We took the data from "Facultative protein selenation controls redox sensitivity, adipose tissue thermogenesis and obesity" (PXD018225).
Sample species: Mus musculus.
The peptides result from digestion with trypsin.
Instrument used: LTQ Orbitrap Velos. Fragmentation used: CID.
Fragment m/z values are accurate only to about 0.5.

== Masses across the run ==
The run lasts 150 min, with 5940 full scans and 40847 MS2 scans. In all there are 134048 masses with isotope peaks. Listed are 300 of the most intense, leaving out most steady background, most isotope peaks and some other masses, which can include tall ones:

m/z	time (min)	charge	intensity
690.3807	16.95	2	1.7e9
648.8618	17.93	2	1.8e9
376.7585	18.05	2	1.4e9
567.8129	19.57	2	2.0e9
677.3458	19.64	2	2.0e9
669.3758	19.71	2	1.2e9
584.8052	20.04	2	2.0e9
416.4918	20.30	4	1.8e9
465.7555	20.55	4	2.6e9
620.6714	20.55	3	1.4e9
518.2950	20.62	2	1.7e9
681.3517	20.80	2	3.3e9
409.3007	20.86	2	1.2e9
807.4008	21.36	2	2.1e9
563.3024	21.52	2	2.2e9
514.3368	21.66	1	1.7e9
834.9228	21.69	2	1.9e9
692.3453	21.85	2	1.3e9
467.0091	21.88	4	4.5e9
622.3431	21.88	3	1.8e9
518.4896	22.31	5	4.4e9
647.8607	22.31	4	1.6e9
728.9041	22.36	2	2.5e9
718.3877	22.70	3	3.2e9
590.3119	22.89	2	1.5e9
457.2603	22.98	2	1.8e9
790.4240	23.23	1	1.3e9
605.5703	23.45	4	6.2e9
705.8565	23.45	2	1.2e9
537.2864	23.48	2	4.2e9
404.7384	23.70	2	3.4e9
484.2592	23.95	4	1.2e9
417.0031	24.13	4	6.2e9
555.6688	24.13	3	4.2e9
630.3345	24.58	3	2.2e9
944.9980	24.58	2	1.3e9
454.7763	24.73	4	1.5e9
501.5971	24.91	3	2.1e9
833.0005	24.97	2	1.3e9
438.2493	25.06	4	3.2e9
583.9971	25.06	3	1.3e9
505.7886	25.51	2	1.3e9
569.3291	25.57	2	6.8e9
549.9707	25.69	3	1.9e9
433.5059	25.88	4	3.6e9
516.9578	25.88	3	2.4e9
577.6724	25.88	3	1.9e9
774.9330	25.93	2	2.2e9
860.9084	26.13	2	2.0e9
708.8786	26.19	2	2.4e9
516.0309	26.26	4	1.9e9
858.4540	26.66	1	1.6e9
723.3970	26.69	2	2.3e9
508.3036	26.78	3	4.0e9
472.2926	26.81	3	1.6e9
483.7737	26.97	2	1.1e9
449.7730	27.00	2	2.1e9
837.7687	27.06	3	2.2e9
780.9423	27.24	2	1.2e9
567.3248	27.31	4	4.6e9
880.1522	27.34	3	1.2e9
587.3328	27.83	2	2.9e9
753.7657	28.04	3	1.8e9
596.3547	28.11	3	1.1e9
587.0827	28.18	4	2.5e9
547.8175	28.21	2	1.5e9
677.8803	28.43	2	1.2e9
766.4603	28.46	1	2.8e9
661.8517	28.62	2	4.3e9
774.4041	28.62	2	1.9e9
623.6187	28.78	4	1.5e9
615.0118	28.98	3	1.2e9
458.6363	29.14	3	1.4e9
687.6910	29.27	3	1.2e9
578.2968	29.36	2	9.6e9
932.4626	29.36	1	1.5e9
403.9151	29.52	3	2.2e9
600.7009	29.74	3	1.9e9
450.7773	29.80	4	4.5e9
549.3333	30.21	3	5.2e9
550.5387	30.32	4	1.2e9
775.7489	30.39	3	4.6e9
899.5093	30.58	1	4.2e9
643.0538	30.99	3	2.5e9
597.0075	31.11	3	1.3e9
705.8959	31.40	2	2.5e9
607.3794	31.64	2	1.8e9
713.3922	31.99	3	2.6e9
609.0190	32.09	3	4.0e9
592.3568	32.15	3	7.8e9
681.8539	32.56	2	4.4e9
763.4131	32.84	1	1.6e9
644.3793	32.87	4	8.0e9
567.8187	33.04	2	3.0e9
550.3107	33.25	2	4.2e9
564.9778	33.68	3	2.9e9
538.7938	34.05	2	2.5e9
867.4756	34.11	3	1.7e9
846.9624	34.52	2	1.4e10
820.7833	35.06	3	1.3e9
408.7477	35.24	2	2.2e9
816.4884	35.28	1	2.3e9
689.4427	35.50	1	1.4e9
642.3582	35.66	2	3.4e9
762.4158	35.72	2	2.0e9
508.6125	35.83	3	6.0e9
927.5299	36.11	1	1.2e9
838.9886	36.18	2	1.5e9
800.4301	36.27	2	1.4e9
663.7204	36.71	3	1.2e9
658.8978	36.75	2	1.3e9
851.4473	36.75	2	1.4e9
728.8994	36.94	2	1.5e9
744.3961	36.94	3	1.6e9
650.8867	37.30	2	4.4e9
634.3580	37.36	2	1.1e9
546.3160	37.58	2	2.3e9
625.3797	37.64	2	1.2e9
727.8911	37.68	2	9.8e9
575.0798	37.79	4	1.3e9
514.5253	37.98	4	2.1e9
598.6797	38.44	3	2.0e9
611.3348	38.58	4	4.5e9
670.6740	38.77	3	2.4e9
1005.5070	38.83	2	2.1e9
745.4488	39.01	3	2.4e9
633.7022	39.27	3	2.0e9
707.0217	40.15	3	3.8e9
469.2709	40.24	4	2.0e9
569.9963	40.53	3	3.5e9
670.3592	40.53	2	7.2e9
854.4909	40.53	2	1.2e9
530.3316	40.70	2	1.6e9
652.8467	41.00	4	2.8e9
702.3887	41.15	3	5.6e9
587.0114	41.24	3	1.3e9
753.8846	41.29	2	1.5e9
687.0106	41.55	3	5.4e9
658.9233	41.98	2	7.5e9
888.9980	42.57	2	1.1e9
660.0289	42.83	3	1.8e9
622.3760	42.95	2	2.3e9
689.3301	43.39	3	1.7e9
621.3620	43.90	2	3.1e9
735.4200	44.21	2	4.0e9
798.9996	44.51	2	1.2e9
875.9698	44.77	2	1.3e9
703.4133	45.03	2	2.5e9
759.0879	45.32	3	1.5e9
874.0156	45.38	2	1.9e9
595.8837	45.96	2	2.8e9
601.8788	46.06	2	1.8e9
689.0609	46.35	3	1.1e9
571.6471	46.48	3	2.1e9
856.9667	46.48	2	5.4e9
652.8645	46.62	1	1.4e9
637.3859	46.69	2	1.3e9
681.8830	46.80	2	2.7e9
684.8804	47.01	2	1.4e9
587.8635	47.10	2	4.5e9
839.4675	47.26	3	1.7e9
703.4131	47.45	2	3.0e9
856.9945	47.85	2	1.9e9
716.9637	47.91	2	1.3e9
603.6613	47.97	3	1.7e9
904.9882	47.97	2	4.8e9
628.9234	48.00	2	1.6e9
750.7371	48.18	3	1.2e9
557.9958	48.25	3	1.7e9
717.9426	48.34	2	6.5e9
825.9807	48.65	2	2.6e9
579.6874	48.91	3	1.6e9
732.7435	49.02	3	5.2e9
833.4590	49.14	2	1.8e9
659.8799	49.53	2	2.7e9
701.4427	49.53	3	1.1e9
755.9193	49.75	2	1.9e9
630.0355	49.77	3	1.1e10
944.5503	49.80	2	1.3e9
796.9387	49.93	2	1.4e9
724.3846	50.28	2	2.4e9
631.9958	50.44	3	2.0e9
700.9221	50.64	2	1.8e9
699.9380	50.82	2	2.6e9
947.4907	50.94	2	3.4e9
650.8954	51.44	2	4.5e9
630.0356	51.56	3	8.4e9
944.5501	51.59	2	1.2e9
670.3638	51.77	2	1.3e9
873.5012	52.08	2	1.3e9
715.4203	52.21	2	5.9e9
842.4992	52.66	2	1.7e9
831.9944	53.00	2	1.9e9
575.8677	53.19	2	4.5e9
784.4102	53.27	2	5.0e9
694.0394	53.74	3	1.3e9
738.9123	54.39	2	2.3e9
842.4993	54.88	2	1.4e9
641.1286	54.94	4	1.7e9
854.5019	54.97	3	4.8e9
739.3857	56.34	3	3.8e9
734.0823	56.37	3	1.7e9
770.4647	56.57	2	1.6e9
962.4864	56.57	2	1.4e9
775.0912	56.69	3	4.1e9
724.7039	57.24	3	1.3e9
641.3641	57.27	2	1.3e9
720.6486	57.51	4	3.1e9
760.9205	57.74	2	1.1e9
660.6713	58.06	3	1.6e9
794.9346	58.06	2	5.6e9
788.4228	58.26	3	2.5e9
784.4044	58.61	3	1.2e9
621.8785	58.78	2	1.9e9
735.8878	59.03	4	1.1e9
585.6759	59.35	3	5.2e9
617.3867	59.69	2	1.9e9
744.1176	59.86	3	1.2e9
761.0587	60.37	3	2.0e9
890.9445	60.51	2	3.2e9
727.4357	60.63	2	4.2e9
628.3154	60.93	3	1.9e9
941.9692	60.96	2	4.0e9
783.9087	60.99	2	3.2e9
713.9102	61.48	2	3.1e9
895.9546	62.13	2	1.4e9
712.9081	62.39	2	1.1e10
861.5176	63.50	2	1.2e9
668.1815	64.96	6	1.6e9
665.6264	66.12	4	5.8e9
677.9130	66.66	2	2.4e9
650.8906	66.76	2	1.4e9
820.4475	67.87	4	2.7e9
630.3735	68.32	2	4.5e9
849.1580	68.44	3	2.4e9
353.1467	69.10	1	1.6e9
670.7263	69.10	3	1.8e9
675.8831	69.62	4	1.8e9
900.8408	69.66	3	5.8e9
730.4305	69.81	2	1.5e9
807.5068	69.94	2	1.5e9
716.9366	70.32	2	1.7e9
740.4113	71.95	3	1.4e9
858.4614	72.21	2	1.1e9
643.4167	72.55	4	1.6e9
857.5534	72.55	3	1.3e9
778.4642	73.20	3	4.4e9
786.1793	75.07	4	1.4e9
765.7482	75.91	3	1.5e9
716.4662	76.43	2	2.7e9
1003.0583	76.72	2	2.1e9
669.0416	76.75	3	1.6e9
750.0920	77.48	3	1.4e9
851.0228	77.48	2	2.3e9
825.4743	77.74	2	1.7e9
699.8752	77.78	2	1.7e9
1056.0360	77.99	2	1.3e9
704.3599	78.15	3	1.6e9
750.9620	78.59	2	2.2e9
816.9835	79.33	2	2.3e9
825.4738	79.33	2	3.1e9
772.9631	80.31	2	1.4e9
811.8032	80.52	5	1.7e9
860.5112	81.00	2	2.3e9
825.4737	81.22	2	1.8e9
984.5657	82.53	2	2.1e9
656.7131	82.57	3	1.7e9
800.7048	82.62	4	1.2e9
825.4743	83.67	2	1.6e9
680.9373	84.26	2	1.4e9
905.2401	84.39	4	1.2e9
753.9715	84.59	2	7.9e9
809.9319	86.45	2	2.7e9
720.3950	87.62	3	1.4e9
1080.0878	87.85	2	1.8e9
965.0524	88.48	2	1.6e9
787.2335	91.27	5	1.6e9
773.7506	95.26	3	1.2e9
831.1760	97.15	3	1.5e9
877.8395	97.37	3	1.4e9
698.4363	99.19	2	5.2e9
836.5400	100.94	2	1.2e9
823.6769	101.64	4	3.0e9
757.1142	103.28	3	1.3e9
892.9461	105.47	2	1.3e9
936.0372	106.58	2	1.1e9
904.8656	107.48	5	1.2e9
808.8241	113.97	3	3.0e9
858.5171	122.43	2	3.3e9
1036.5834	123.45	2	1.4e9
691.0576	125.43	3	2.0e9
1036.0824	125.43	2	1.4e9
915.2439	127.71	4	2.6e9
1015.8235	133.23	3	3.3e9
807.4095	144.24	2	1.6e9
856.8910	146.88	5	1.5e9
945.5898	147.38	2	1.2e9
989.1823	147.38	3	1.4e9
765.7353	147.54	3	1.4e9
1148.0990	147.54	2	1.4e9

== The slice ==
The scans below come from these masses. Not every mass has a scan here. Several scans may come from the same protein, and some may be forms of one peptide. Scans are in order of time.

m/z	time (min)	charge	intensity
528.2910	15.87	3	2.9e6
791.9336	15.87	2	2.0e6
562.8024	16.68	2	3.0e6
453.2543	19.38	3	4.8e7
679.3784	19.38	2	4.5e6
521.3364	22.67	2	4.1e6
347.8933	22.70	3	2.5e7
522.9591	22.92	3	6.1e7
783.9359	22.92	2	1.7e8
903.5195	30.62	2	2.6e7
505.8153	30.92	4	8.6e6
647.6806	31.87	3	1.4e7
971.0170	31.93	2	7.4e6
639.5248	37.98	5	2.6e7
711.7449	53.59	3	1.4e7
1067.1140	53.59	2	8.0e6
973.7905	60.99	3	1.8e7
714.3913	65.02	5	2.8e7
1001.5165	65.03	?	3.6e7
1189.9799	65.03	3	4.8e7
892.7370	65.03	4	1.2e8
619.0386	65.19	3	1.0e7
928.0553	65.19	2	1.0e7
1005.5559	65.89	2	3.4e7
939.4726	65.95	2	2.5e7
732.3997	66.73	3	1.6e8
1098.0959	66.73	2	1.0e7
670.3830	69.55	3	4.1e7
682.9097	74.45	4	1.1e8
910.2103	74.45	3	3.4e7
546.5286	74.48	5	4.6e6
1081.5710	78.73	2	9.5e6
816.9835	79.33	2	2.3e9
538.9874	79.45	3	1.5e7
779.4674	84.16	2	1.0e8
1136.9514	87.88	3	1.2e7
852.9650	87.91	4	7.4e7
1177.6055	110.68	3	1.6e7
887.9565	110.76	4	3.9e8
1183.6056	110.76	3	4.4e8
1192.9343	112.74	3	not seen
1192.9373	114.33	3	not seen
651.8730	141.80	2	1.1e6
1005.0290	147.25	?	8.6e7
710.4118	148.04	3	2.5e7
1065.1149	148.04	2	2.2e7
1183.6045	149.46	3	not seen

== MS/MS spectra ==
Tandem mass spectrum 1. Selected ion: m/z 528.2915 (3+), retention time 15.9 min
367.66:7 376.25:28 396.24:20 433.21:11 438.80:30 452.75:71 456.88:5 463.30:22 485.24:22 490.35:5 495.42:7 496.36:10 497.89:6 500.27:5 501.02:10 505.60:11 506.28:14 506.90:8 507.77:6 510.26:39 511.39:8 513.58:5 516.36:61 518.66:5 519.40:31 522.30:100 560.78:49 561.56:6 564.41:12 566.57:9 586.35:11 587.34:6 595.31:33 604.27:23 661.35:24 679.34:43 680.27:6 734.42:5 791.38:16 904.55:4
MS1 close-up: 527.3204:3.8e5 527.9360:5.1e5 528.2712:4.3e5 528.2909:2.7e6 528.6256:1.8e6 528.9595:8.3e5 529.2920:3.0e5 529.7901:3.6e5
Ranking:
* (tmt)-GTAQM(ox)GIDTSK(tmt): very high
Source protein: Perilipin-4 (Plin4, O88492)
Assigned peaks: 367.66 b5++, 376.25 y1, 396.24 b6++, 452.75 b7++, 463.30 y2, 510.26 b8++, 522.30 p-H2O+++, 560.78 b9++, 564.41 y3, 587.34 b4, 595.31 b10-H2O++, 604.27 b10++, 661.35 y4-H2O, 679.34 y4, 680.27 y4 isotope, 734.42 b5, 791.38 b6, 904.55 b7

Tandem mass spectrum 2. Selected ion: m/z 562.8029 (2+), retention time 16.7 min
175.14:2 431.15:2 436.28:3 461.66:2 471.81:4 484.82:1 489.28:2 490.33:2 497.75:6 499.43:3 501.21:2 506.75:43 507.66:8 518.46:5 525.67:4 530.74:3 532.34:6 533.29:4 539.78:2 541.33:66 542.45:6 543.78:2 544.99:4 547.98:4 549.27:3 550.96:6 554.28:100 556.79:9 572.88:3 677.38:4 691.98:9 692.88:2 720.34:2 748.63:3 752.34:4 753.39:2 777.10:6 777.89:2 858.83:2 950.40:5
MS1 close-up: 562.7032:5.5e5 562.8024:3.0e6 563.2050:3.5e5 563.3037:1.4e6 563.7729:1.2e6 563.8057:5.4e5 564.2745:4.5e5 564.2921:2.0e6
Ranking: none found

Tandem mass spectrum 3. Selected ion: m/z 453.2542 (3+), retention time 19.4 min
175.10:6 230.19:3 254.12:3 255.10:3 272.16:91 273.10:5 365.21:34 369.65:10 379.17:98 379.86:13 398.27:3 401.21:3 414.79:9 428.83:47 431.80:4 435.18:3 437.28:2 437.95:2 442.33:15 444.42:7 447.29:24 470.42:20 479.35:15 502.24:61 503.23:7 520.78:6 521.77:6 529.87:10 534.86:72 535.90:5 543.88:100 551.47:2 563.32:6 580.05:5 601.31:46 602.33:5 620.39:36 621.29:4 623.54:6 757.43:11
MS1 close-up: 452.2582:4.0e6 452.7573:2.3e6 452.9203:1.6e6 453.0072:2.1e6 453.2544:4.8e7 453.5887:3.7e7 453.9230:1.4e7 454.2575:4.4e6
Ranking:
* (tmt)-YGLGHVTEPR: very high
Source protein: Perilipin-4 (Plin4, O88492)
Assigned peaks: 175.10 y1, 254.12 y2-H2O, 272.16 y2, 365.21 a1, 369.65 y6++, 379.17 b5++, 398.27 y7++, 401.21 y3, 428.83 b6++, 447.29 p-H2O+++, 470.42 b7-H2O++, 479.35 b7++, 502.24 y4, 503.23 y4 isotope, 534.86 b8-H2O++, 543.88 b8++, 563.32 b3, 601.31 y5, 620.39 b4, 621.29 b4 isotope, 757.43 b5

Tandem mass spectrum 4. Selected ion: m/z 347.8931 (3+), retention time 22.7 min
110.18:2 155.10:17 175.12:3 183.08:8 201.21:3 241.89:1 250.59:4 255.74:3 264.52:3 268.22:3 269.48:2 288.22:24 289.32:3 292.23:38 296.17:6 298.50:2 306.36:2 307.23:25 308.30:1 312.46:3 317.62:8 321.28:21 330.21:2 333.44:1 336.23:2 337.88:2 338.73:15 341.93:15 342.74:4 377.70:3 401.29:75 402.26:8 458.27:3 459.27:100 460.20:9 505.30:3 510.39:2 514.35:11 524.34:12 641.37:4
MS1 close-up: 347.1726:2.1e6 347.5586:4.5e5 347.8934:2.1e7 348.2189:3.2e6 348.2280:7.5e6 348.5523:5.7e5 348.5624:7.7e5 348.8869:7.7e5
Ranking:
* (tmt)-SNPILLR: very high
Source protein: Glutamate carboxypeptidase 2 (Folh1, O35409)
Assigned peaks: 175.12 y1, 201.21 y3++, 288.22 y2, 321.28 b4++, 341.93 p-H2O+++, 377.70 b5++, 401.29 y3, 402.26 y3 isotope, 514.35 y4, 641.37 b4

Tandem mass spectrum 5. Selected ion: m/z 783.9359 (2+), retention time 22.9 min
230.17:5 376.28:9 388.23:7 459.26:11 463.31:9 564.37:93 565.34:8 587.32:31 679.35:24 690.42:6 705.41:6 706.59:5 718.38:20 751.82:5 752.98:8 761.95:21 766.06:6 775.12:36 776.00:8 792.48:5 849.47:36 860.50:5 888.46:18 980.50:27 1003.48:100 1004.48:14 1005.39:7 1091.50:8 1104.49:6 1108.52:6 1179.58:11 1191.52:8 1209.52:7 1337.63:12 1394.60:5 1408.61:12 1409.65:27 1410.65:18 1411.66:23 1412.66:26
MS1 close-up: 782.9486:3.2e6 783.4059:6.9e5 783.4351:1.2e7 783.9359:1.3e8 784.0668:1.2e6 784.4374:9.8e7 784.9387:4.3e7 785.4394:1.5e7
Relative to scan 1, the neutral mass is about 16.00 Da lighter. Shared peaks include that scan's b4, y1, y2, y3 and y4. Moved by the same mass: scan 1's b5 to 718.38, b7 to 888.46.
Ranking:
* (tmt)-GTAQMGIDTSK(tmt): very high
Source protein: Perilipin-4 (Plin4, O88492)
Assigned peaks: 376.28 y1, 388.23 b2, 459.26 b3, 463.31 y2, 564.37 y3, 565.34 y3 isotope, 587.32 b4, 679.35 y4, 690.42 a5, 718.38 b5, 775.12 p-H2O++, 792.48 y5, 849.47 y6, 860.50 a7, 888.46 b7, 980.50 y7, 1003.48 b8, 1004.48 b8 isotope, 1091.50 y8-NH3, 1104.49 b9, 1108.52 y8, 1179.58 y9, 1191.52 b10

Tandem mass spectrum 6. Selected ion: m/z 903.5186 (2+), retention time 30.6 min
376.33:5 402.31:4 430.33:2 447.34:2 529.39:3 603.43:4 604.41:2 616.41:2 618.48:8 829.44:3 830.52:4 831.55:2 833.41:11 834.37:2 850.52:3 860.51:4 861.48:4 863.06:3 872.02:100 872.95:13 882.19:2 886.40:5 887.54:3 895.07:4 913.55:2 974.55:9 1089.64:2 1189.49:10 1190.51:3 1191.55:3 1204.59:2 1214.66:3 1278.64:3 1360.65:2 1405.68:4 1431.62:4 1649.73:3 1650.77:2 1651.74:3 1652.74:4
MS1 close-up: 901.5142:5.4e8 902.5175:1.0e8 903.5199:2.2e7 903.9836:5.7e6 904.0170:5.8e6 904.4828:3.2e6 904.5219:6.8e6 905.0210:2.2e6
Ranking:
* (tmt)-EAVSGGVM(ox)GAVGVAK(tmt): high
Source protein: Perilipin-4 (Plin4, O88492)
Assigned peaks: 376.33 y1, 402.31 a2, 447.34 y2, 603.43 y4, 604.41 y4 isotope, 616.41 b4, 829.44 b7, 830.52 y7, 831.55 y7 isotope

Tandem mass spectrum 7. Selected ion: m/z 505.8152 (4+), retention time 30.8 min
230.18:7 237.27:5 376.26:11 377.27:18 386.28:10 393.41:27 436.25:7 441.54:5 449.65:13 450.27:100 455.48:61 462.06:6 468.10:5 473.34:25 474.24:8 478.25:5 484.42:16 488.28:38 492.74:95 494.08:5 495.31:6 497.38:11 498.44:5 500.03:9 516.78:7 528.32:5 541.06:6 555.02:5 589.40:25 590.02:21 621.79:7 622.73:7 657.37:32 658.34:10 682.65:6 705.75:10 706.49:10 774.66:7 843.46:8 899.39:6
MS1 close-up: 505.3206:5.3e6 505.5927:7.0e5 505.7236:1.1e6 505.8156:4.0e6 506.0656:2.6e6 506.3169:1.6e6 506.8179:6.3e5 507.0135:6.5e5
Ranking:
* (tmt)-QAVEWPLK(tmt)HPK(tmt): very high
Source protein: ATPase family gene 2 protein homolog A (Afg2a, Q3UMC0)
Assigned peaks: 237.27 y2++, 376.26 y1, 393.41 y6+++, 455.48 y7+++, 473.34 y2, 474.24 y2 isotope, 484.42 y4++, 528.32 b3, 541.06 y5++, 589.40 y6++, 657.37 b4, 658.34 b4 isotope, 682.65 y7++, 705.75 b8++, 774.66 b9++, 843.46 b5

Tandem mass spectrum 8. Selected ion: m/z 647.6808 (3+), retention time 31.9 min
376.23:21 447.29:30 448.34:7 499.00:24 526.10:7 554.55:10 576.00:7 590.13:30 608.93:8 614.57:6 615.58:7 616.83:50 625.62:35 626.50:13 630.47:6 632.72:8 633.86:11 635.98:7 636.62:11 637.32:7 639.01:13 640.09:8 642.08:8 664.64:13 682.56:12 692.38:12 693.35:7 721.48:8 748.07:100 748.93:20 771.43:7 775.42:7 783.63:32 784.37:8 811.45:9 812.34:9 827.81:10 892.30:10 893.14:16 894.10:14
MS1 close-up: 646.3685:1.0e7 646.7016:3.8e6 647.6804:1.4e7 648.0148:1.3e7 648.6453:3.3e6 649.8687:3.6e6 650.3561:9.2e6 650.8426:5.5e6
Ranking:
* (tmt)-DTVTTGVM(ox)GAANMAK(tmt): high
Source protein: Perilipin-4 (Plin4, O88492)
Assigned peaks: 376.23 y1, 447.29 y2, 448.34 y2 isotope, 554.55 b9++, 590.13 b10++, 625.62 b11++, 682.56 b12++, 692.38 y4, 693.35 y4 isotope, 748.07 b13++, 783.63 b14++

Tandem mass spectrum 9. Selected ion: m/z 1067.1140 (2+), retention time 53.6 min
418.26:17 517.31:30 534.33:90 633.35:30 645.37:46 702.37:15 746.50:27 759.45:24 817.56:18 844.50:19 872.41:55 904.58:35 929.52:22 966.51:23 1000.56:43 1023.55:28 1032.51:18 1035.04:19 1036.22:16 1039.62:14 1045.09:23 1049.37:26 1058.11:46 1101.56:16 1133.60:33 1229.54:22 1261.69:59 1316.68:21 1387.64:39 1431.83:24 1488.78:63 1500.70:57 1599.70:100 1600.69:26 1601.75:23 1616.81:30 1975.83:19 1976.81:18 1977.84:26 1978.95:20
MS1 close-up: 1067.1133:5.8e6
Ranking:
* (tmt)-GMVQGGLGATQSALVGTK(tmt): very high
Source protein: Perilipin-4 (Plin4, O88492)
Assigned peaks: 418.26 b2, 517.31 b3, 534.33 y3, 633.35 y4, 645.37 b4, 702.37 b5, 746.50 y5, 759.45 b6, 817.56 y6, 844.50 a7, 872.41 b7, 904.58 y7, 929.52 b8, 1000.56 b9, 1032.51 y8, 1058.11 p-H2O++, 1101.56 b10, 1133.60 y9, 1229.54 b11, 1261.69 y11, 1316.68 b12, 1387.64 b13, 1431.83 y13, 1488.78 y14, 1500.70 b14, 1599.70 b15, 1600.69 b15 isotope, 1616.81 y15

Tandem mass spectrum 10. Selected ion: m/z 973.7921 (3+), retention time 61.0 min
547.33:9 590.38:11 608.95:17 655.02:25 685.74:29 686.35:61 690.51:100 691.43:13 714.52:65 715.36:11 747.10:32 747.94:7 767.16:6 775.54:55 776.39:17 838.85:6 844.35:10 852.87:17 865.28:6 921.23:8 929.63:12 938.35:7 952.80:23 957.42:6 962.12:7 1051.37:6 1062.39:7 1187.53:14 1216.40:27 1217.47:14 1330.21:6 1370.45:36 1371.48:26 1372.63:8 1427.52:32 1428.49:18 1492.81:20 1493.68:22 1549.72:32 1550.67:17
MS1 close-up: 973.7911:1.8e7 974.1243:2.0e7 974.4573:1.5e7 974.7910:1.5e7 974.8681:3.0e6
Ranking:
* (tmt)-THC(nem)LELQEALGPGPGPTSDDGC(nem)SR: high
Source protein: Probable thioesterase PNKD (Pnkd, Q69ZP3)
Assigned peaks: 547.33 y4, 590.38 b7++, 608.95 y11++, 655.02 b8++, 685.74 y13++, 690.51 b9++, 714.52 y14++, 747.10 b10++, 775.54 b11++, 852.87 b13++, 929.63 b15++, 938.35 b5, 1051.37 b6, 1062.39 y9, 1187.53 b20++, 1216.40 y11, 1217.47 y11 isotope, 1370.45 y13, 1371.48 y13 isotope, 1427.52 y14, 1428.49 y14 isotope, 1492.81 b10, 1493.68 b10 isotope, 1549.72 b11, 1550.67 b11 isotope

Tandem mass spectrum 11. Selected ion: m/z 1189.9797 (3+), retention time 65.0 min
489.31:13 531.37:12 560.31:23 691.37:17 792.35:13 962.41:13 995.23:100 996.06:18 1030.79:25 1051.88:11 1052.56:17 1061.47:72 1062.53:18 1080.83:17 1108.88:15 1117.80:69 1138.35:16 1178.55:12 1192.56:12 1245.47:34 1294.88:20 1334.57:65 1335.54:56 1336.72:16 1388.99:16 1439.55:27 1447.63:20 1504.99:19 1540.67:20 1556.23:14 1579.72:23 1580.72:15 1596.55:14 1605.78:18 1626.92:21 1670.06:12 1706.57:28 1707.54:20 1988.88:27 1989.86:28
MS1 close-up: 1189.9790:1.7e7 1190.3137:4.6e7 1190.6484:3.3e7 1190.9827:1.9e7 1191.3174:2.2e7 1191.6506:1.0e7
Ranking:
* (tmt)-STAAMTSTVLTNTAPSK(tmt)LPSNSVYAGTVPSR: very high
Source protein: Mitochondrial antiviral-signaling protein (Mavs, Q8VCF0)
Assigned peaks: 489.31 b3, 560.31 b4, 691.37 b5, 792.35 b6, 962.41 b8-H2O, 995.23 y17++, 1030.79 y18++, 1052.56 b17-NH3++ or b17-H2O++, 1061.47 b17++ or b9-H2O, 1080.83 y19++, 1108.88 b18-H2O++ or b18-NH3++, 1117.80 b18++, 1138.35 y20++, 1192.56 b10, 1245.47 y22++, 1294.88 y23++, 1334.57 y13, 1335.54 y13 isotope, 1388.99 y25++, 1439.55 y26++, 1447.63 y14, 1504.99 y27++, 1540.67 y28++, 1556.23 b27++, 1579.72 b14, 1580.72 b14 isotope, 1596.55 b28-H2O++, 1605.78 b28++, 1988.88 y17, 1989.86 y17 isotope

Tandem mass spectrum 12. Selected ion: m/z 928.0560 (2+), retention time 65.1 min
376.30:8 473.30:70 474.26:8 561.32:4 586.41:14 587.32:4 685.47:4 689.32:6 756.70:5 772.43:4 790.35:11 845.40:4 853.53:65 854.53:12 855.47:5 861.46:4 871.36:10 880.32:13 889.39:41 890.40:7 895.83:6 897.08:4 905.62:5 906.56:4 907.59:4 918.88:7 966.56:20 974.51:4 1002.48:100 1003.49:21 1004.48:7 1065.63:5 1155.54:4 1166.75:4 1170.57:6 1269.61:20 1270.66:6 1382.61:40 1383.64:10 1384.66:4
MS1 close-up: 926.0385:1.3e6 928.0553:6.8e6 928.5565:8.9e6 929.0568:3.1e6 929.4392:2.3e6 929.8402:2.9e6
Ranking:
* (tmt)-DSEQTVIPAVIPK(tmt): very high
Source protein: Serine/threonine-protein kinase WNK1 (Wnk1, P83741)
Assigned peaks: 376.30 y1, 473.30 y2, 474.26 y2 isotope, 561.32 b3, 586.41 y3, 587.32 y3 isotope, 685.47 y4, 689.32 b4, 772.43 b5-H2O, 790.35 b5, 853.53 y6, 854.53 y6 isotope, 861.46 a6, 871.36 b6-H2O, 889.39 b6, 890.40 b6 isotope, 966.56 y7, 974.51 a7, 1002.48 b7, 1003.49 b7 isotope, 1065.63 y8, 1166.75 y9, 1170.57 b9, 1269.61 b10, 1270.66 b10 isotope, 1382.61 b11, 1383.64 b11 isotope

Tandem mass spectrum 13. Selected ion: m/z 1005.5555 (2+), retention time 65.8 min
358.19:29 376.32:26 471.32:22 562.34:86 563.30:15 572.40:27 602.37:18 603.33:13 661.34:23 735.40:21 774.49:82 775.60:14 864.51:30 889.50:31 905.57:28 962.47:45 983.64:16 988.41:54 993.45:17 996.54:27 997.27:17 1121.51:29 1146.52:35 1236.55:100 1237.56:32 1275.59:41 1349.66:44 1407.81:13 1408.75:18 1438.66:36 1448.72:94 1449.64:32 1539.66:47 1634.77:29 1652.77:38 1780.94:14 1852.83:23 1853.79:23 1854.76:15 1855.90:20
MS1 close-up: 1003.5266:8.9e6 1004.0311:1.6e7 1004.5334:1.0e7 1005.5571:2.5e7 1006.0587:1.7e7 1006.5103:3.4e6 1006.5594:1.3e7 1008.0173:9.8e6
Ranking:
* (tmt)-QLTYEEQDLVWK(tmt): very high
Source protein: Phosphatidylinositol 3-kinase catalytic subunit type 3 (Pik3c3, Q6PF93)
Assigned peaks: 358.19 b1, 376.32 y1, 471.32 b2, 562.34 y2, 563.30 y2 isotope, 572.40 b3, 661.34 y3, 735.40 b4, 774.49 y4, 775.60 y4 isotope, 864.51 b5, 889.50 y5, 993.45 b6, 996.54 p-H2O++, 997.27 p-NH3++, 1121.51 b7, 1146.52 y7, 1236.55 b8, 1237.56 b8 isotope, 1275.59 y8, 1349.66 b9, 1438.66 y9, 1448.72 b10, 1449.64 b10 isotope, 1539.66 y10, 1634.77 b11, 1652.77 y11

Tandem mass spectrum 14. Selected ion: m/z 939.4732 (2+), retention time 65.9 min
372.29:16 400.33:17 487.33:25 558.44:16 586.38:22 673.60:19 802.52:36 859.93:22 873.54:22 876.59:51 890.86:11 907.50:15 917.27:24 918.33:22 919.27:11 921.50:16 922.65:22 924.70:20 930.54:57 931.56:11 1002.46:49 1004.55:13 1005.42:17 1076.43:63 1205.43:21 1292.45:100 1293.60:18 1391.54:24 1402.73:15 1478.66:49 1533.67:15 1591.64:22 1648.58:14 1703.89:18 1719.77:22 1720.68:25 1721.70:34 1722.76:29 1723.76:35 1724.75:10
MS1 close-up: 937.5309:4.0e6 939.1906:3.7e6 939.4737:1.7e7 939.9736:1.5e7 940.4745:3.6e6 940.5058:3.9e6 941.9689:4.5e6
Ranking:
* (tmt)-GLSVSEAEC(nem)TAMGLR: very high
Source protein: Mitochondrial amidoxime-reducing component 1 (Mtarc1, Q9CW42)
Assigned peaks: 372.29 a2, 400.33 b2, 487.33 b3, 558.44 a4, 586.38 b4, 673.60 b5, 802.52 b6, 873.54 b7, 876.59 y7, 930.54 p-H2O++, 1002.46 b8, 1005.42 y8, 1076.43 y9, 1205.43 y10, 1292.45 y11, 1293.60 y11 isotope, 1391.54 y12, 1402.73 b11, 1478.66 y13, 1533.67 b12, 1591.64 y14, 1703.89 b14

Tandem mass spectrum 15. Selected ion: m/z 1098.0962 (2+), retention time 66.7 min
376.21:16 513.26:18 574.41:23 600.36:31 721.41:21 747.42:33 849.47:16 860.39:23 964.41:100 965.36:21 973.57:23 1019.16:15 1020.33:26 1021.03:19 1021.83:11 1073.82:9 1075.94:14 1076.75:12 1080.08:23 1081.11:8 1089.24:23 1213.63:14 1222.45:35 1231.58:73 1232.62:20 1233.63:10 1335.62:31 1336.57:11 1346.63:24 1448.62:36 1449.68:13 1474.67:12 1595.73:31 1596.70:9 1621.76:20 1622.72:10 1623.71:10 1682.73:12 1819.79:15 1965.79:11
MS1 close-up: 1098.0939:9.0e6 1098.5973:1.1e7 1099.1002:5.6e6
Ranking:
* (tmt)-STGVFQDEELLFSHK(tmt): very high
Source protein: WASH complex subunit 2 (Washc2, Q6PGL7)
Assigned peaks: 376.21 y1, 513.26 y2, 574.41 b4, 600.36 y3, 721.41 b5, 747.42 y4, 849.47 b6, 860.39 y5, 964.41 b7, 965.36 b7 isotope, 973.57 y6, 1089.24 p-H2O++, 1213.63 y8-H2O, 1222.45 b9, 1231.58 y8, 1232.62 y8 isotope, 1335.62 b10, 1336.57 b10 isotope, 1346.63 y9, 1448.62 b11, 1449.68 b11 isotope, 1474.67 y10, 1595.73 b12, 1596.70 b12 isotope, 1621.76 y11, 1622.72 y11 isotope, 1682.73 b13, 1819.79 b14

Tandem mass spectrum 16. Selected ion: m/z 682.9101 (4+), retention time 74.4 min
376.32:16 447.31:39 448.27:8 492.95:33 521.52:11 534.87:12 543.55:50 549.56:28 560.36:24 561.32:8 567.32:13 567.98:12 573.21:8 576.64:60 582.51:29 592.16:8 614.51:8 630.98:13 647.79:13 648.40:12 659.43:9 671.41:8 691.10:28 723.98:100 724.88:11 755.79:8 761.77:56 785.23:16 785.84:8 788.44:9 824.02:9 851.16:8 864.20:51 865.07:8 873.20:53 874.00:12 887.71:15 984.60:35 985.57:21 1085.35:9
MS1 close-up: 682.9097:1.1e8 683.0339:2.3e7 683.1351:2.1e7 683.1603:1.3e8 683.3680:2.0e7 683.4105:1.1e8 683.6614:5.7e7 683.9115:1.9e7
Ranking:
* (tmt)-K(tmt)TMQALEFHTVPVEVLAK(tmt): very high
Source protein: Galectin-3-binding protein (Lgals3bp, Q07797)
Assigned peaks: 376.32 y1, 447.31 y2, 448.27 y2 isotope, 492.95 y7++, 549.56 b10+++, 560.36 y3, 561.32 y3 isotope, 582.51 b11+++, 630.98 b7++, 647.79 b13+++, 659.43 y4, 671.41 b2-NH3, 723.98 b15+++, 761.77 b16+++, 785.23 b17+++, 788.44 y5, 864.20 b11-H2O++, 873.20 b11++, 887.71 y6, 984.60 y7, 985.57 y7 isotope, 1085.35 b15++

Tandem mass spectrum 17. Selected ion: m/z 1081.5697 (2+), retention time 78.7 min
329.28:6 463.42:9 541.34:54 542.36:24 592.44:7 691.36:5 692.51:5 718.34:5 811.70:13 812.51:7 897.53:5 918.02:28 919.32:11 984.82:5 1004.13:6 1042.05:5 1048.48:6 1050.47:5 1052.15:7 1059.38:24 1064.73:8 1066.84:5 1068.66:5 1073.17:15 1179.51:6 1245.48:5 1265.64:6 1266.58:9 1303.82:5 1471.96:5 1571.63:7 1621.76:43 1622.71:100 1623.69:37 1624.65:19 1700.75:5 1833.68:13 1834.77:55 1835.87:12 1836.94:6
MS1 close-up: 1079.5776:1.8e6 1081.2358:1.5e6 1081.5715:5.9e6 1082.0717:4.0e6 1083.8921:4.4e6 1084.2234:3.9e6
Ranking:
* (tmt)-VPDPQMSMENLVESK(tmt): very high
Source protein: Phosphatidylinositol 3-kinase catalytic subunit type 3 (Pik3c3, Q6PF93)
Assigned peaks: 329.28 b1, 463.42 y2, 541.34 b3, 542.36 b3 isotope, 592.44 y3, 691.36 y4, 811.70 y12++, 897.53 b6, 1265.64 y9, 1471.96 b11, 1621.76 y12, 1833.68 y14

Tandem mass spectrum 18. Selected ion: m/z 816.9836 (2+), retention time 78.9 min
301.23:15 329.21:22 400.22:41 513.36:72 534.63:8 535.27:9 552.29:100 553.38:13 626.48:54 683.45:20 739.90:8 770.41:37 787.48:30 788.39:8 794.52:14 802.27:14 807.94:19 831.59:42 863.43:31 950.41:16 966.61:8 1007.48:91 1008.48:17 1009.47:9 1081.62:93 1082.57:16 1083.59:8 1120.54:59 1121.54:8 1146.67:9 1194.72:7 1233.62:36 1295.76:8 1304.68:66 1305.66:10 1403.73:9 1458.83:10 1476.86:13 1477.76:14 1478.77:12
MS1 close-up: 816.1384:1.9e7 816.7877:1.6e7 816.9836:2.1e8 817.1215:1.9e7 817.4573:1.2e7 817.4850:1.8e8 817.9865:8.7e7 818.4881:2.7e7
Ranking:
* (tmt)-VALIGSPVDLTYR: very high
Source protein: NADH-ubiquinone oxidoreductase 75 kDa subunit, mitochondrial (Ndufs1, Q91VD9)
Assigned peaks: 301.23 a1, 329.21 b1, 400.22 b2, 513.36 b3, 535.27 y4-NH3, 552.29 y4, 553.38 y4 isotope, 626.48 b4, 683.45 b5, 770.41 b6, 807.94 p-H2O++, 863.43 y7, 950.41 y8, 966.61 b8, 1007.48 y9, 1008.48 y9 isotope, 1081.62 b9, 1082.57 b9 isotope, 1120.54 y10, 1121.54 y10 isotope, 1194.72 b10, 1233.62 y11, 1295.76 b11, 1304.68 y12, 1305.66 y12 isotope, 1458.83 b12

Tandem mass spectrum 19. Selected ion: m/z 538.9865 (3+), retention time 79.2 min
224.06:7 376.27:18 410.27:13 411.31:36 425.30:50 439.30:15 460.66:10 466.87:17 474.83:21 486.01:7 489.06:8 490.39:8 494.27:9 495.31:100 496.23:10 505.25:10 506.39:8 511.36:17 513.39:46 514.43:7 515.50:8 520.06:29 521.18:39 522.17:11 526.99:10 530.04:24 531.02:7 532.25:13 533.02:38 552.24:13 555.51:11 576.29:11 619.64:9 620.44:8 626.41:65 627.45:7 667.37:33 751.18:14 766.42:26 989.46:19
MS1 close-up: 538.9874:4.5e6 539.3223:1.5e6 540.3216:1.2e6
Relative to scan 18, the neutral mass is about 18.01 Da lighter. Shared peaks include that scan's b3, b4 and y4. Shifted by that mass: that scan's y9 to 989.46.
Ranking:
* (tmt)-VALIGS(-h2o)PVDLTYR: high
Source protein: NADH-ubiquinone oxidoreductase 75 kDa subunit, mitochondrial (Ndufs1, Q91VD9)
Assigned peaks: 425.30 b7++, 439.30 y3, 466.87 y8++, 474.83 b8++, 495.31 y9++, 513.39 b3, 514.43 b3 isotope, 532.25 b9++, 533.02 p-H2O+++, 552.24 y4, 626.41 b4, 627.45 b4 isotope, 667.37 y5, 766.42 y6, 989.46 y9

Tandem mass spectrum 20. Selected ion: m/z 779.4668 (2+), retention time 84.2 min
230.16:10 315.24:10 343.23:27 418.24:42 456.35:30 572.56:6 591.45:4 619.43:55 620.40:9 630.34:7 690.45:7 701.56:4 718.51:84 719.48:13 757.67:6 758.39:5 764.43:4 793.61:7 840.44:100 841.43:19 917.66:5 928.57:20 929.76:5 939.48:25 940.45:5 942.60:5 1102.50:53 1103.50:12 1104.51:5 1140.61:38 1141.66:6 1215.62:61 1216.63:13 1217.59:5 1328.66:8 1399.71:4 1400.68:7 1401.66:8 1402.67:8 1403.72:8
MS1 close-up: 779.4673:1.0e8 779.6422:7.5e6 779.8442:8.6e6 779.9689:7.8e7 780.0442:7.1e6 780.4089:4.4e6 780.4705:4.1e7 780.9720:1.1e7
Ranking:
* (tmt)-IIYVPLPDAATR: very high
Source protein: ATPase family gene 2 protein homolog A (Afg2a, Q3UMC0)
Assigned peaks: 315.24 a1, 343.23 b1, 418.24 y4, 456.35 b2, 591.45 a3, 619.43 b3, 620.40 b3 isotope, 630.34 y6, 690.45 a4, 718.51 b4, 719.48 b4 isotope, 840.44 y8, 841.43 y8 isotope, 928.57 b6, 929.76 b6 isotope, 939.48 y9, 940.45 y9 isotope, 1102.50 y10, 1103.50 y10 isotope, 1140.61 b8, 1141.66 b8 isotope, 1215.62 y11, 1216.63 y11 isotope

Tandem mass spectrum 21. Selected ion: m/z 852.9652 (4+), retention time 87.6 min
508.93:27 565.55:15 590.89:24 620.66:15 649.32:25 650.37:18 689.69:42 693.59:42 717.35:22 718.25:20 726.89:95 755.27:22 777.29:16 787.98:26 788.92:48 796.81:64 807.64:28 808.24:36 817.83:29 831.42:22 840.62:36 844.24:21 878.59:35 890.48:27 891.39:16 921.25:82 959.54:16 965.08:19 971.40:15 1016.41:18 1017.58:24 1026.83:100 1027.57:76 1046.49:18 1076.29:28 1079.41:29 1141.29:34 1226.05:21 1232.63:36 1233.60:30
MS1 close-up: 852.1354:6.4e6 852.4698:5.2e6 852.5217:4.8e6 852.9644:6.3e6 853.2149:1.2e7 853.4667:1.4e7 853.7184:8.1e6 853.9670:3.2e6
Ranking:
* (tmt)-ETQEELGLEVPK(tmt)EHVWGVLQPVYDR: very high
Source protein: Mitochondrial coenzyme A diphosphatase NUDT8 (Nudt8, Q9CR24)
Assigned peaks: 508.93 b7++, 649.32 y5, 693.59 b14+++, 717.35 b4, 777.29 y6, 807.64 b17+++, 817.83 y19+++, 840.62 b18+++, 878.59 b19+++, 890.48 y7, 891.39 y7 isotope, 921.25 b20+++, 959.54 b6, 971.40 b13++ or y8-H2O, 1016.41 b7, 1017.58 y15-H2O++ or y24+++, 1026.83 y15++, 1046.49 y9, 1076.29 y16++, 1226.05 y19++, 1232.63 y10, 1233.60 y10 isotope

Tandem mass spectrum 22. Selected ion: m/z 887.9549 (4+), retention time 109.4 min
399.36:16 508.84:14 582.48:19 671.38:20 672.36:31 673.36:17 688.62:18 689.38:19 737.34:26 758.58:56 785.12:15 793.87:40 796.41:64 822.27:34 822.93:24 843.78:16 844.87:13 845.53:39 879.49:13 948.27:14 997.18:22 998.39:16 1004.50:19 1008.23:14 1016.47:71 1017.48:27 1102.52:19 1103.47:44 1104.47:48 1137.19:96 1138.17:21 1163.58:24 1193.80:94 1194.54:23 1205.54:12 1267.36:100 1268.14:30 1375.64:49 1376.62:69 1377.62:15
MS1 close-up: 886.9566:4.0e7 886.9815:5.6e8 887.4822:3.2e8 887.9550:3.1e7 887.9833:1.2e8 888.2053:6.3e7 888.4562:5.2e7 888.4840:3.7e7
Ranking:
* (tmt)-DLLNK(tmt)VDSDNLC(nem)TEEIFPTEGAGTDLR: high
Source protein: NADH-ubiquinone oxidoreductase 75 kDa subunit, mitochondrial (Ndufs1, Q91VD9)
Assigned peaks: 508.84 y10++, 582.48 y11++, 671.38 y7-H2O, 672.36 b8++ or y7-NH3, 689.38 y7, 843.78 b11++, 1008.23 b13++, 1016.47 y10, 1017.48 y10 isotope, 1103.47 y19++, 1137.19 b15++, 1163.58 y11, 1193.80 b16++, 1267.36 b17++

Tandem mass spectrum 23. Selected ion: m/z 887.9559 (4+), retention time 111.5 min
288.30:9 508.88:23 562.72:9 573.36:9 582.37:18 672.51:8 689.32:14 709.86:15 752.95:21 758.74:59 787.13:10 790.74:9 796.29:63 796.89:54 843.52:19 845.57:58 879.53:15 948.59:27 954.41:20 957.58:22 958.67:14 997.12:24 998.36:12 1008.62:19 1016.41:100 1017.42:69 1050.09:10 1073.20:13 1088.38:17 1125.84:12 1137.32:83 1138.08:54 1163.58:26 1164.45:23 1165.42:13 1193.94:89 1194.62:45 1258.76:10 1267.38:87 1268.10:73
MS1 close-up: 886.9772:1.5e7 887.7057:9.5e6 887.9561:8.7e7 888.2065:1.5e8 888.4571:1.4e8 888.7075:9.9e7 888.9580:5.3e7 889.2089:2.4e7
The same precursor as scan 22, but 2 min later. Recurring here: that scan's b15++, b16++, b17++, y7, y10, y10++, y11 and y11++.
Ranking:
* (tmt)-DLLNK(tmt)VDSDNLC(nem)TEEIFPTEGAGTDLR: high
Source protein: NADH-ubiquinone oxidoreductase 75 kDa subunit, mitochondrial (Ndufs1, Q91VD9)
Assigned peaks: 288.30 y2, 508.88 y10++, 582.37 y11++, 672.51 b8++, 689.32 y7, 787.13 b10++, 843.52 b11++, 957.58 b12++, 1016.41 y10, 1017.42 y10 isotope, 1137.32 b15++, 1163.58 y11, 1164.45 y11 isotope, 1193.94 b16++, 1267.38 b17++

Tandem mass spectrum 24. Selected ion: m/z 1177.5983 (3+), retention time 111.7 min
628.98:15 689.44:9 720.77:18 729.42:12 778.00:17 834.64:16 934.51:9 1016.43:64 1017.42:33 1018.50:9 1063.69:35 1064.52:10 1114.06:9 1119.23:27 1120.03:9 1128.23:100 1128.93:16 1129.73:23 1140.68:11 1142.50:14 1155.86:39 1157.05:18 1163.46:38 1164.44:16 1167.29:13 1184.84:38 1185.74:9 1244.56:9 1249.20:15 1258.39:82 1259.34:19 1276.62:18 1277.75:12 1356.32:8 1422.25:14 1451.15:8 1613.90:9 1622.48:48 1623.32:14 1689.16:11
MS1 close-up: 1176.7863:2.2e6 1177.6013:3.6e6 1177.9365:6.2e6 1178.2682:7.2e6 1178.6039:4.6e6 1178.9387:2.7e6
Ranking:
* (tmt)-DLLNK(tmt)VDSD(-h2o)NLC(nem)TEEIFPTEGAGTDLR: very low
* (tmt)-DLLNK(tmt)VDS(-h2o)DNLC(nem)TEEIFPTEGAGTDLR: very low
* (tmt)-D(-h2o)LLNK(tmt)VDSDNLC(nem)TEEIFPTEGAGTDLR: very low
* (tmt)-DLLNK(tmt)VD(-h2o)SDNLC(nem)TEEIFPTEGAGTDLR: very low
Source protein: NADH-ubiquinone oxidoreductase 75 kDa subunit, mitochondrial (Ndufs1, Q91VD9), if the peptide is right
Assigned peaks (top candidate): 628.98 b7++, 689.44 y7, 720.77 b9++, 778.00 b10++, 834.64 b11++, 1016.43 y10, 1017.42 y10 isotope, 1063.69 b14++, 1119.23 b15-H2O++, 1128.23 b15++, 1128.93 y20-H2O++, 1163.46 y11, 1164.44 y11 isotope, 1184.84 b16++, 1249.20 b17-H2O++, 1258.39 b17++, 1276.62 y12, 1277.75 y12 isotope, 1622.48 b25++

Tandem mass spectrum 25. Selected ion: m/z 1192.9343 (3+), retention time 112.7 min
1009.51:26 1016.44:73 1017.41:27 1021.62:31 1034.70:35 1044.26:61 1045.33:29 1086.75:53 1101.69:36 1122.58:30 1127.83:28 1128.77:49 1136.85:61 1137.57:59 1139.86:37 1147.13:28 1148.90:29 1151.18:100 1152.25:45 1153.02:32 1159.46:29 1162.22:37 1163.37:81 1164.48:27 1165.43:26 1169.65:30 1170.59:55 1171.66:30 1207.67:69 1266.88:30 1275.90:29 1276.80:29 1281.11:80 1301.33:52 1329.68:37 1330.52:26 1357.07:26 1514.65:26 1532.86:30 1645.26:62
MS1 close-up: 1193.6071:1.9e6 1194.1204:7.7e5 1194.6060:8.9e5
Ranking: not identified

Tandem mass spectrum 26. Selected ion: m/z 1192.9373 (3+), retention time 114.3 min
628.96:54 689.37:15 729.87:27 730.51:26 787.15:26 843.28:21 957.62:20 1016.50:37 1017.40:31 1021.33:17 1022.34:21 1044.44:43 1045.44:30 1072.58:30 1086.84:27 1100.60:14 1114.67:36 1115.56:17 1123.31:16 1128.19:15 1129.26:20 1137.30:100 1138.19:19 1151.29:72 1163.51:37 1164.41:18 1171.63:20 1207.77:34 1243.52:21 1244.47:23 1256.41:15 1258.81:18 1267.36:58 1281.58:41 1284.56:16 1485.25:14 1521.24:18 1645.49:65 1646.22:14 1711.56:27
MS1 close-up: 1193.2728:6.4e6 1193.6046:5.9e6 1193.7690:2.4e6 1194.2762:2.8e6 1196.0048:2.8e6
Ranking:
* (tmt)-DLLNK(tmt)VDSDNLC(nem)T(fo)EEIFPTEGAGTDLR: very low
Source protein: NADH-ubiquinone oxidoreductase 75 kDa subunit, mitochondrial (Ndufs1, Q91VD9), if the peptide is right
Assigned peaks: 628.96 b7++, 689.37 y7, 729.87 b9++, 787.15 b10++, 957.62 b12++, 1016.50 y10, 1022.34 b13++, 1086.84 b14++, 1151.29 b15++, 1163.51 y11, 1164.41 y11 isotope, 1207.77 b16++, 1281.58 b17++, 1645.49 b25++

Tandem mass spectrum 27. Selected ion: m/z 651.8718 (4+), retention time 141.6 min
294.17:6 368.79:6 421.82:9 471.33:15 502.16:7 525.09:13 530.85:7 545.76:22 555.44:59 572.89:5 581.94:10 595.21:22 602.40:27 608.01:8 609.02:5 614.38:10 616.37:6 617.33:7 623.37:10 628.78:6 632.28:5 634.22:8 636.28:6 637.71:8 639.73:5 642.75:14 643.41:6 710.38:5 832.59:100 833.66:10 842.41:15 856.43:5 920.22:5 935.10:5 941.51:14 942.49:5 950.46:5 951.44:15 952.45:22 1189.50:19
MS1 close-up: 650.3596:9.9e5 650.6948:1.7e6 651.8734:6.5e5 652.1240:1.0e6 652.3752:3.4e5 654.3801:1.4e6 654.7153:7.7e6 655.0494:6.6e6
Ranking:
* (tmt)-SVPAEEVPFWADVVLGFRK(tmt): high
Source protein: D-aspartate oxidase (Ddo, Q922Z0)
Assigned peaks: 368.79 y4++, 421.82 b6++, 471.33 b7++, 555.44 y12+++, 581.94 y8++, 617.33 y9++, 710.38 y10++, 832.59 y12++, 842.41 b6, 935.10 b15++, 941.51 b7, 942.49 b7 isotope

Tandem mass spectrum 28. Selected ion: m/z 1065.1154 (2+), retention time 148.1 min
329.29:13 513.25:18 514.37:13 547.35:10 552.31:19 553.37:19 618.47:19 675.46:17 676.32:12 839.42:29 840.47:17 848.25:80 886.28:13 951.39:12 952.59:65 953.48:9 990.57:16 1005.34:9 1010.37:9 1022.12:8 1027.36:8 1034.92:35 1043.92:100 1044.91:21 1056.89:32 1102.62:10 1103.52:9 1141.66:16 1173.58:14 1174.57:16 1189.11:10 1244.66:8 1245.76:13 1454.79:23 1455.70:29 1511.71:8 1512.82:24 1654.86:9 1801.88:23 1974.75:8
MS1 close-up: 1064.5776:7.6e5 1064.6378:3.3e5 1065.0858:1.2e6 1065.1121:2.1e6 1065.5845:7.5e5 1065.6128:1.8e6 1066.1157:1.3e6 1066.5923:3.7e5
Ranking:
* (tmt)-VFAAGPLAALGASLAAMAAAR: high
Source protein: Steryl-sulfatase (Sts, P50427)
Assigned peaks: 329.29 b1, 547.35 b3, 618.47 b4, 675.46 b5, 1102.62 y12, 1173.58 y13, 1244.66 y14, 1454.79 y16

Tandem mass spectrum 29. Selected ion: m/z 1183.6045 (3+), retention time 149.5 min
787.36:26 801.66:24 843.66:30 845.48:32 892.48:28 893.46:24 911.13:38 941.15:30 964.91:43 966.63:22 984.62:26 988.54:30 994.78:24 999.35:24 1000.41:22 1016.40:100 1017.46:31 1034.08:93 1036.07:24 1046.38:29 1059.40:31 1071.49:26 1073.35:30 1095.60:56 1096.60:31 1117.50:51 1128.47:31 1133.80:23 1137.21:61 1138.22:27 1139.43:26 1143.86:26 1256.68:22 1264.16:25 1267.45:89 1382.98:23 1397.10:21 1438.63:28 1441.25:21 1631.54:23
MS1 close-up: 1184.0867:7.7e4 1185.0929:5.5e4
Same neutral mass as scan 22, in a different charge state, but 40 min later. Shared peaks include that scan's b11++, b15++, b17++ and y10.
Ranking:
* (tmt)-DLLNK(tmt)VDSDNLC(nem)TEEIFPTEGAGTDLR: high
Source protein: NADH-ubiquinone oxidoreductase 75 kDa subunit, mitochondrial (Ndufs1, Q91VD9)
Assigned peaks: 787.36 b10++, 843.66 b11++, 1016.40 y10, 1017.46 y10 isotope, 1046.38 y18++, 1137.21 b15++, 1256.68 b7, 1267.45 b17++, 1631.54 b25++

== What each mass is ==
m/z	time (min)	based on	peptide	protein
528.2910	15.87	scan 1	(tmt)-GTAQM(ox)GIDTSK(tmt)	Plin4
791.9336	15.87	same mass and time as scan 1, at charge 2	(tmt)-GTAQM(ox)GIDTSK(tmt)	Plin4
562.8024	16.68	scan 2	no label	-
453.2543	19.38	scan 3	(tmt)-YGLGHVTEPR	Plin4
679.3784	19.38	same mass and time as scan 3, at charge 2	(tmt)-YGLGHVTEPR	Plin4
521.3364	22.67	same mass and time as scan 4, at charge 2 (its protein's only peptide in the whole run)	(tmt)-SNPILLR	Folh1 (rests on one peptide)
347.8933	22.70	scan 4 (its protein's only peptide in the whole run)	(tmt)-SNPILLR	Folh1 (rests on one peptide)
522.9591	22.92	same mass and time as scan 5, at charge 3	(tmt)-GTAQMGIDTSK(tmt)	Plin4
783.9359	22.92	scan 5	(tmt)-GTAQMGIDTSK(tmt)	Plin4
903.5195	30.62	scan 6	(tmt)-EAVSGGVM(ox)GAVGVAK(tmt)	Plin4
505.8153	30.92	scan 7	(tmt)-QAVEWPLK(tmt)HPK(tmt)	Afg2a
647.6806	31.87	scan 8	(tmt)-DTVTTGVM(ox)GAANMAK(tmt)	Plin4
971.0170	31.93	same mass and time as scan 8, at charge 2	(tmt)-DTVTTGVM(ox)GAANMAK(tmt)	Plin4
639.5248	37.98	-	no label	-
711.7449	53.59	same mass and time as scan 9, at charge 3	(tmt)-GMVQGGLGATQSALVGTK(tmt)	Plin4
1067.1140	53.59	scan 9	(tmt)-GMVQGGLGATQSALVGTK(tmt)	Plin4
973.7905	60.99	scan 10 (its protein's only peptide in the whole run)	(tmt)-THC(nem)LELQEALGPGPGPTSDDGC(nem)SR	Pnkd (rests on one peptide)
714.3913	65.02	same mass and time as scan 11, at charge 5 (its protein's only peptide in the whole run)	(tmt)-STAAMTSTVLTNTAPSK(tmt)LPSNSVYAGTVPSR	Mavs (rests on one peptide)
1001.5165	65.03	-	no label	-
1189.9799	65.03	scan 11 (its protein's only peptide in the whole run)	(tmt)-STAAMTSTVLTNTAPSK(tmt)LPSNSVYAGTVPSR	Mavs (rests on one peptide)
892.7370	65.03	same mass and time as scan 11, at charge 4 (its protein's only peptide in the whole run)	(tmt)-STAAMTSTVLTNTAPSK(tmt)LPSNSVYAGTVPSR	Mavs (rests on one peptide)
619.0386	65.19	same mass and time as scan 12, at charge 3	(tmt)-DSEQTVIPAVIPK(tmt)	Wnk1
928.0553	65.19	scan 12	(tmt)-DSEQTVIPAVIPK(tmt)	Wnk1
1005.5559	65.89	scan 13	(tmt)-QLTYEEQDLVWK(tmt)	Pik3c3
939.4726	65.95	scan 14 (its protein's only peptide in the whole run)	(tmt)-GLSVSEAEC(nem)TAMGLR	Mtarc1 (rests on one peptide)
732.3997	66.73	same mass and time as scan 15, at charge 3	(tmt)-STGVFQDEELLFSHK(tmt)	Washc2
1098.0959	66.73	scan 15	(tmt)-STGVFQDEELLFSHK(tmt)	Washc2
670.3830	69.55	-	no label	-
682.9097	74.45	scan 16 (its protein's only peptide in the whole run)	(tmt)-K(tmt)TMQALEFHTVPVEVLAK(tmt)	Lgals3bp (rests on one peptide)
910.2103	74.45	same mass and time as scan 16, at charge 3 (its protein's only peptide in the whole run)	(tmt)-K(tmt)TMQALEFHTVPVEVLAK(tmt)	Lgals3bp (rests on one peptide)
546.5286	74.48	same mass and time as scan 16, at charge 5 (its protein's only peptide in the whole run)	(tmt)-K(tmt)TMQALEFHTVPVEVLAK(tmt)	Lgals3bp (rests on one peptide)
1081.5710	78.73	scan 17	(tmt)-VPDPQMSMENLVESK(tmt)	Pik3c3
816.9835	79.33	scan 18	(tmt)-VALIGSPVDLTYR	Ndufs1
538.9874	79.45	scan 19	(tmt)-VALIGS(-h2o)PVDLTYR	Ndufs1
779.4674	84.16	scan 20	(tmt)-IIYVPLPDAATR	Afg2a
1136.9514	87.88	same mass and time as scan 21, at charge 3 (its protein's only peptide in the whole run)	(tmt)-ETQEELGLEVPK(tmt)EHVWGVLQPVYDR	Nudt8 (rests on one peptide)
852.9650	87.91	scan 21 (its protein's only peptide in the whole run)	(tmt)-ETQEELGLEVPK(tmt)EHVWGVLQPVYDR	Nudt8 (rests on one peptide)
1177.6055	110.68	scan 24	(tmt)-DLLNK(tmt)VDSD(-h2o)NLC(nem)TEEIFPTEGAGTDLR (only a guess)	Ndufs1, if the peptide is right
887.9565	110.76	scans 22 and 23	(tmt)-DLLNK(tmt)VDSDNLC(nem)TEEIFPTEGAGTDLR	Ndufs1
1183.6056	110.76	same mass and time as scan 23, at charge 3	(tmt)-DLLNK(tmt)VDSDNLC(nem)TEEIFPTEGAGTDLR	Ndufs1
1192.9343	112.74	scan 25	no label	-
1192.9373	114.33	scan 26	(tmt)-DLLNK(tmt)VDSDNLC(nem)T(fo)EEIFPTEGAGTDLR (only a guess)	Ndufs1, if the peptide is right
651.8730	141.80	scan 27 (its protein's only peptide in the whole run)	(tmt)-SVPAEEVPFWADVVLGFRK(tmt)	Ddo (rests on one peptide)
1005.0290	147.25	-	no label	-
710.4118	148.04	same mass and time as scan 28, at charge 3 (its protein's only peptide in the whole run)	(tmt)-VFAAGPLAALGASLAAMAAAR	Sts (rests on one peptide)
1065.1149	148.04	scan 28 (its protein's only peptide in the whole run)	(tmt)-VFAAGPLAALGASLAAMAAAR	Sts (rests on one peptide)
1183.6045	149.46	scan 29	(tmt)-DLLNK(tmt)VDSDNLC(nem)TEEIFPTEGAGTDLR	Ndufs1

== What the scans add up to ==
- Scans 1, 3, 5, 6, 8 and 9: 5 peptides of Perilipin-4 (Plin4, O88492). These scans cover residues 114-146, 165-179, 279-289 and 1141-1150 of its 1403 residues.
- Scans 7 and 20: 2 peptides of ATPase family gene 2 protein homolog A (Afg2a, Q3UMC0). These scans cover residues 641-651 and 791-802 of its 893 residues.
- Scans 13 and 17: 2 peptides of Phosphatidylinositol 3-kinase catalytic subunit type 3 (Pik3c3, Q6PF93). These scans cover residues 255-269 and 307-318 of its 887 residues.
- Scans 18, 19, 22, 23 and 29: 2 peptides of NADH-ubiquinone oxidoreductase 75 kDa subunit, mitochondrial (Ndufs1, Q91VD9). These scans cover residues 356-382 and 429-441 of its 727 residues. Scans 24 and 26 may belong here too.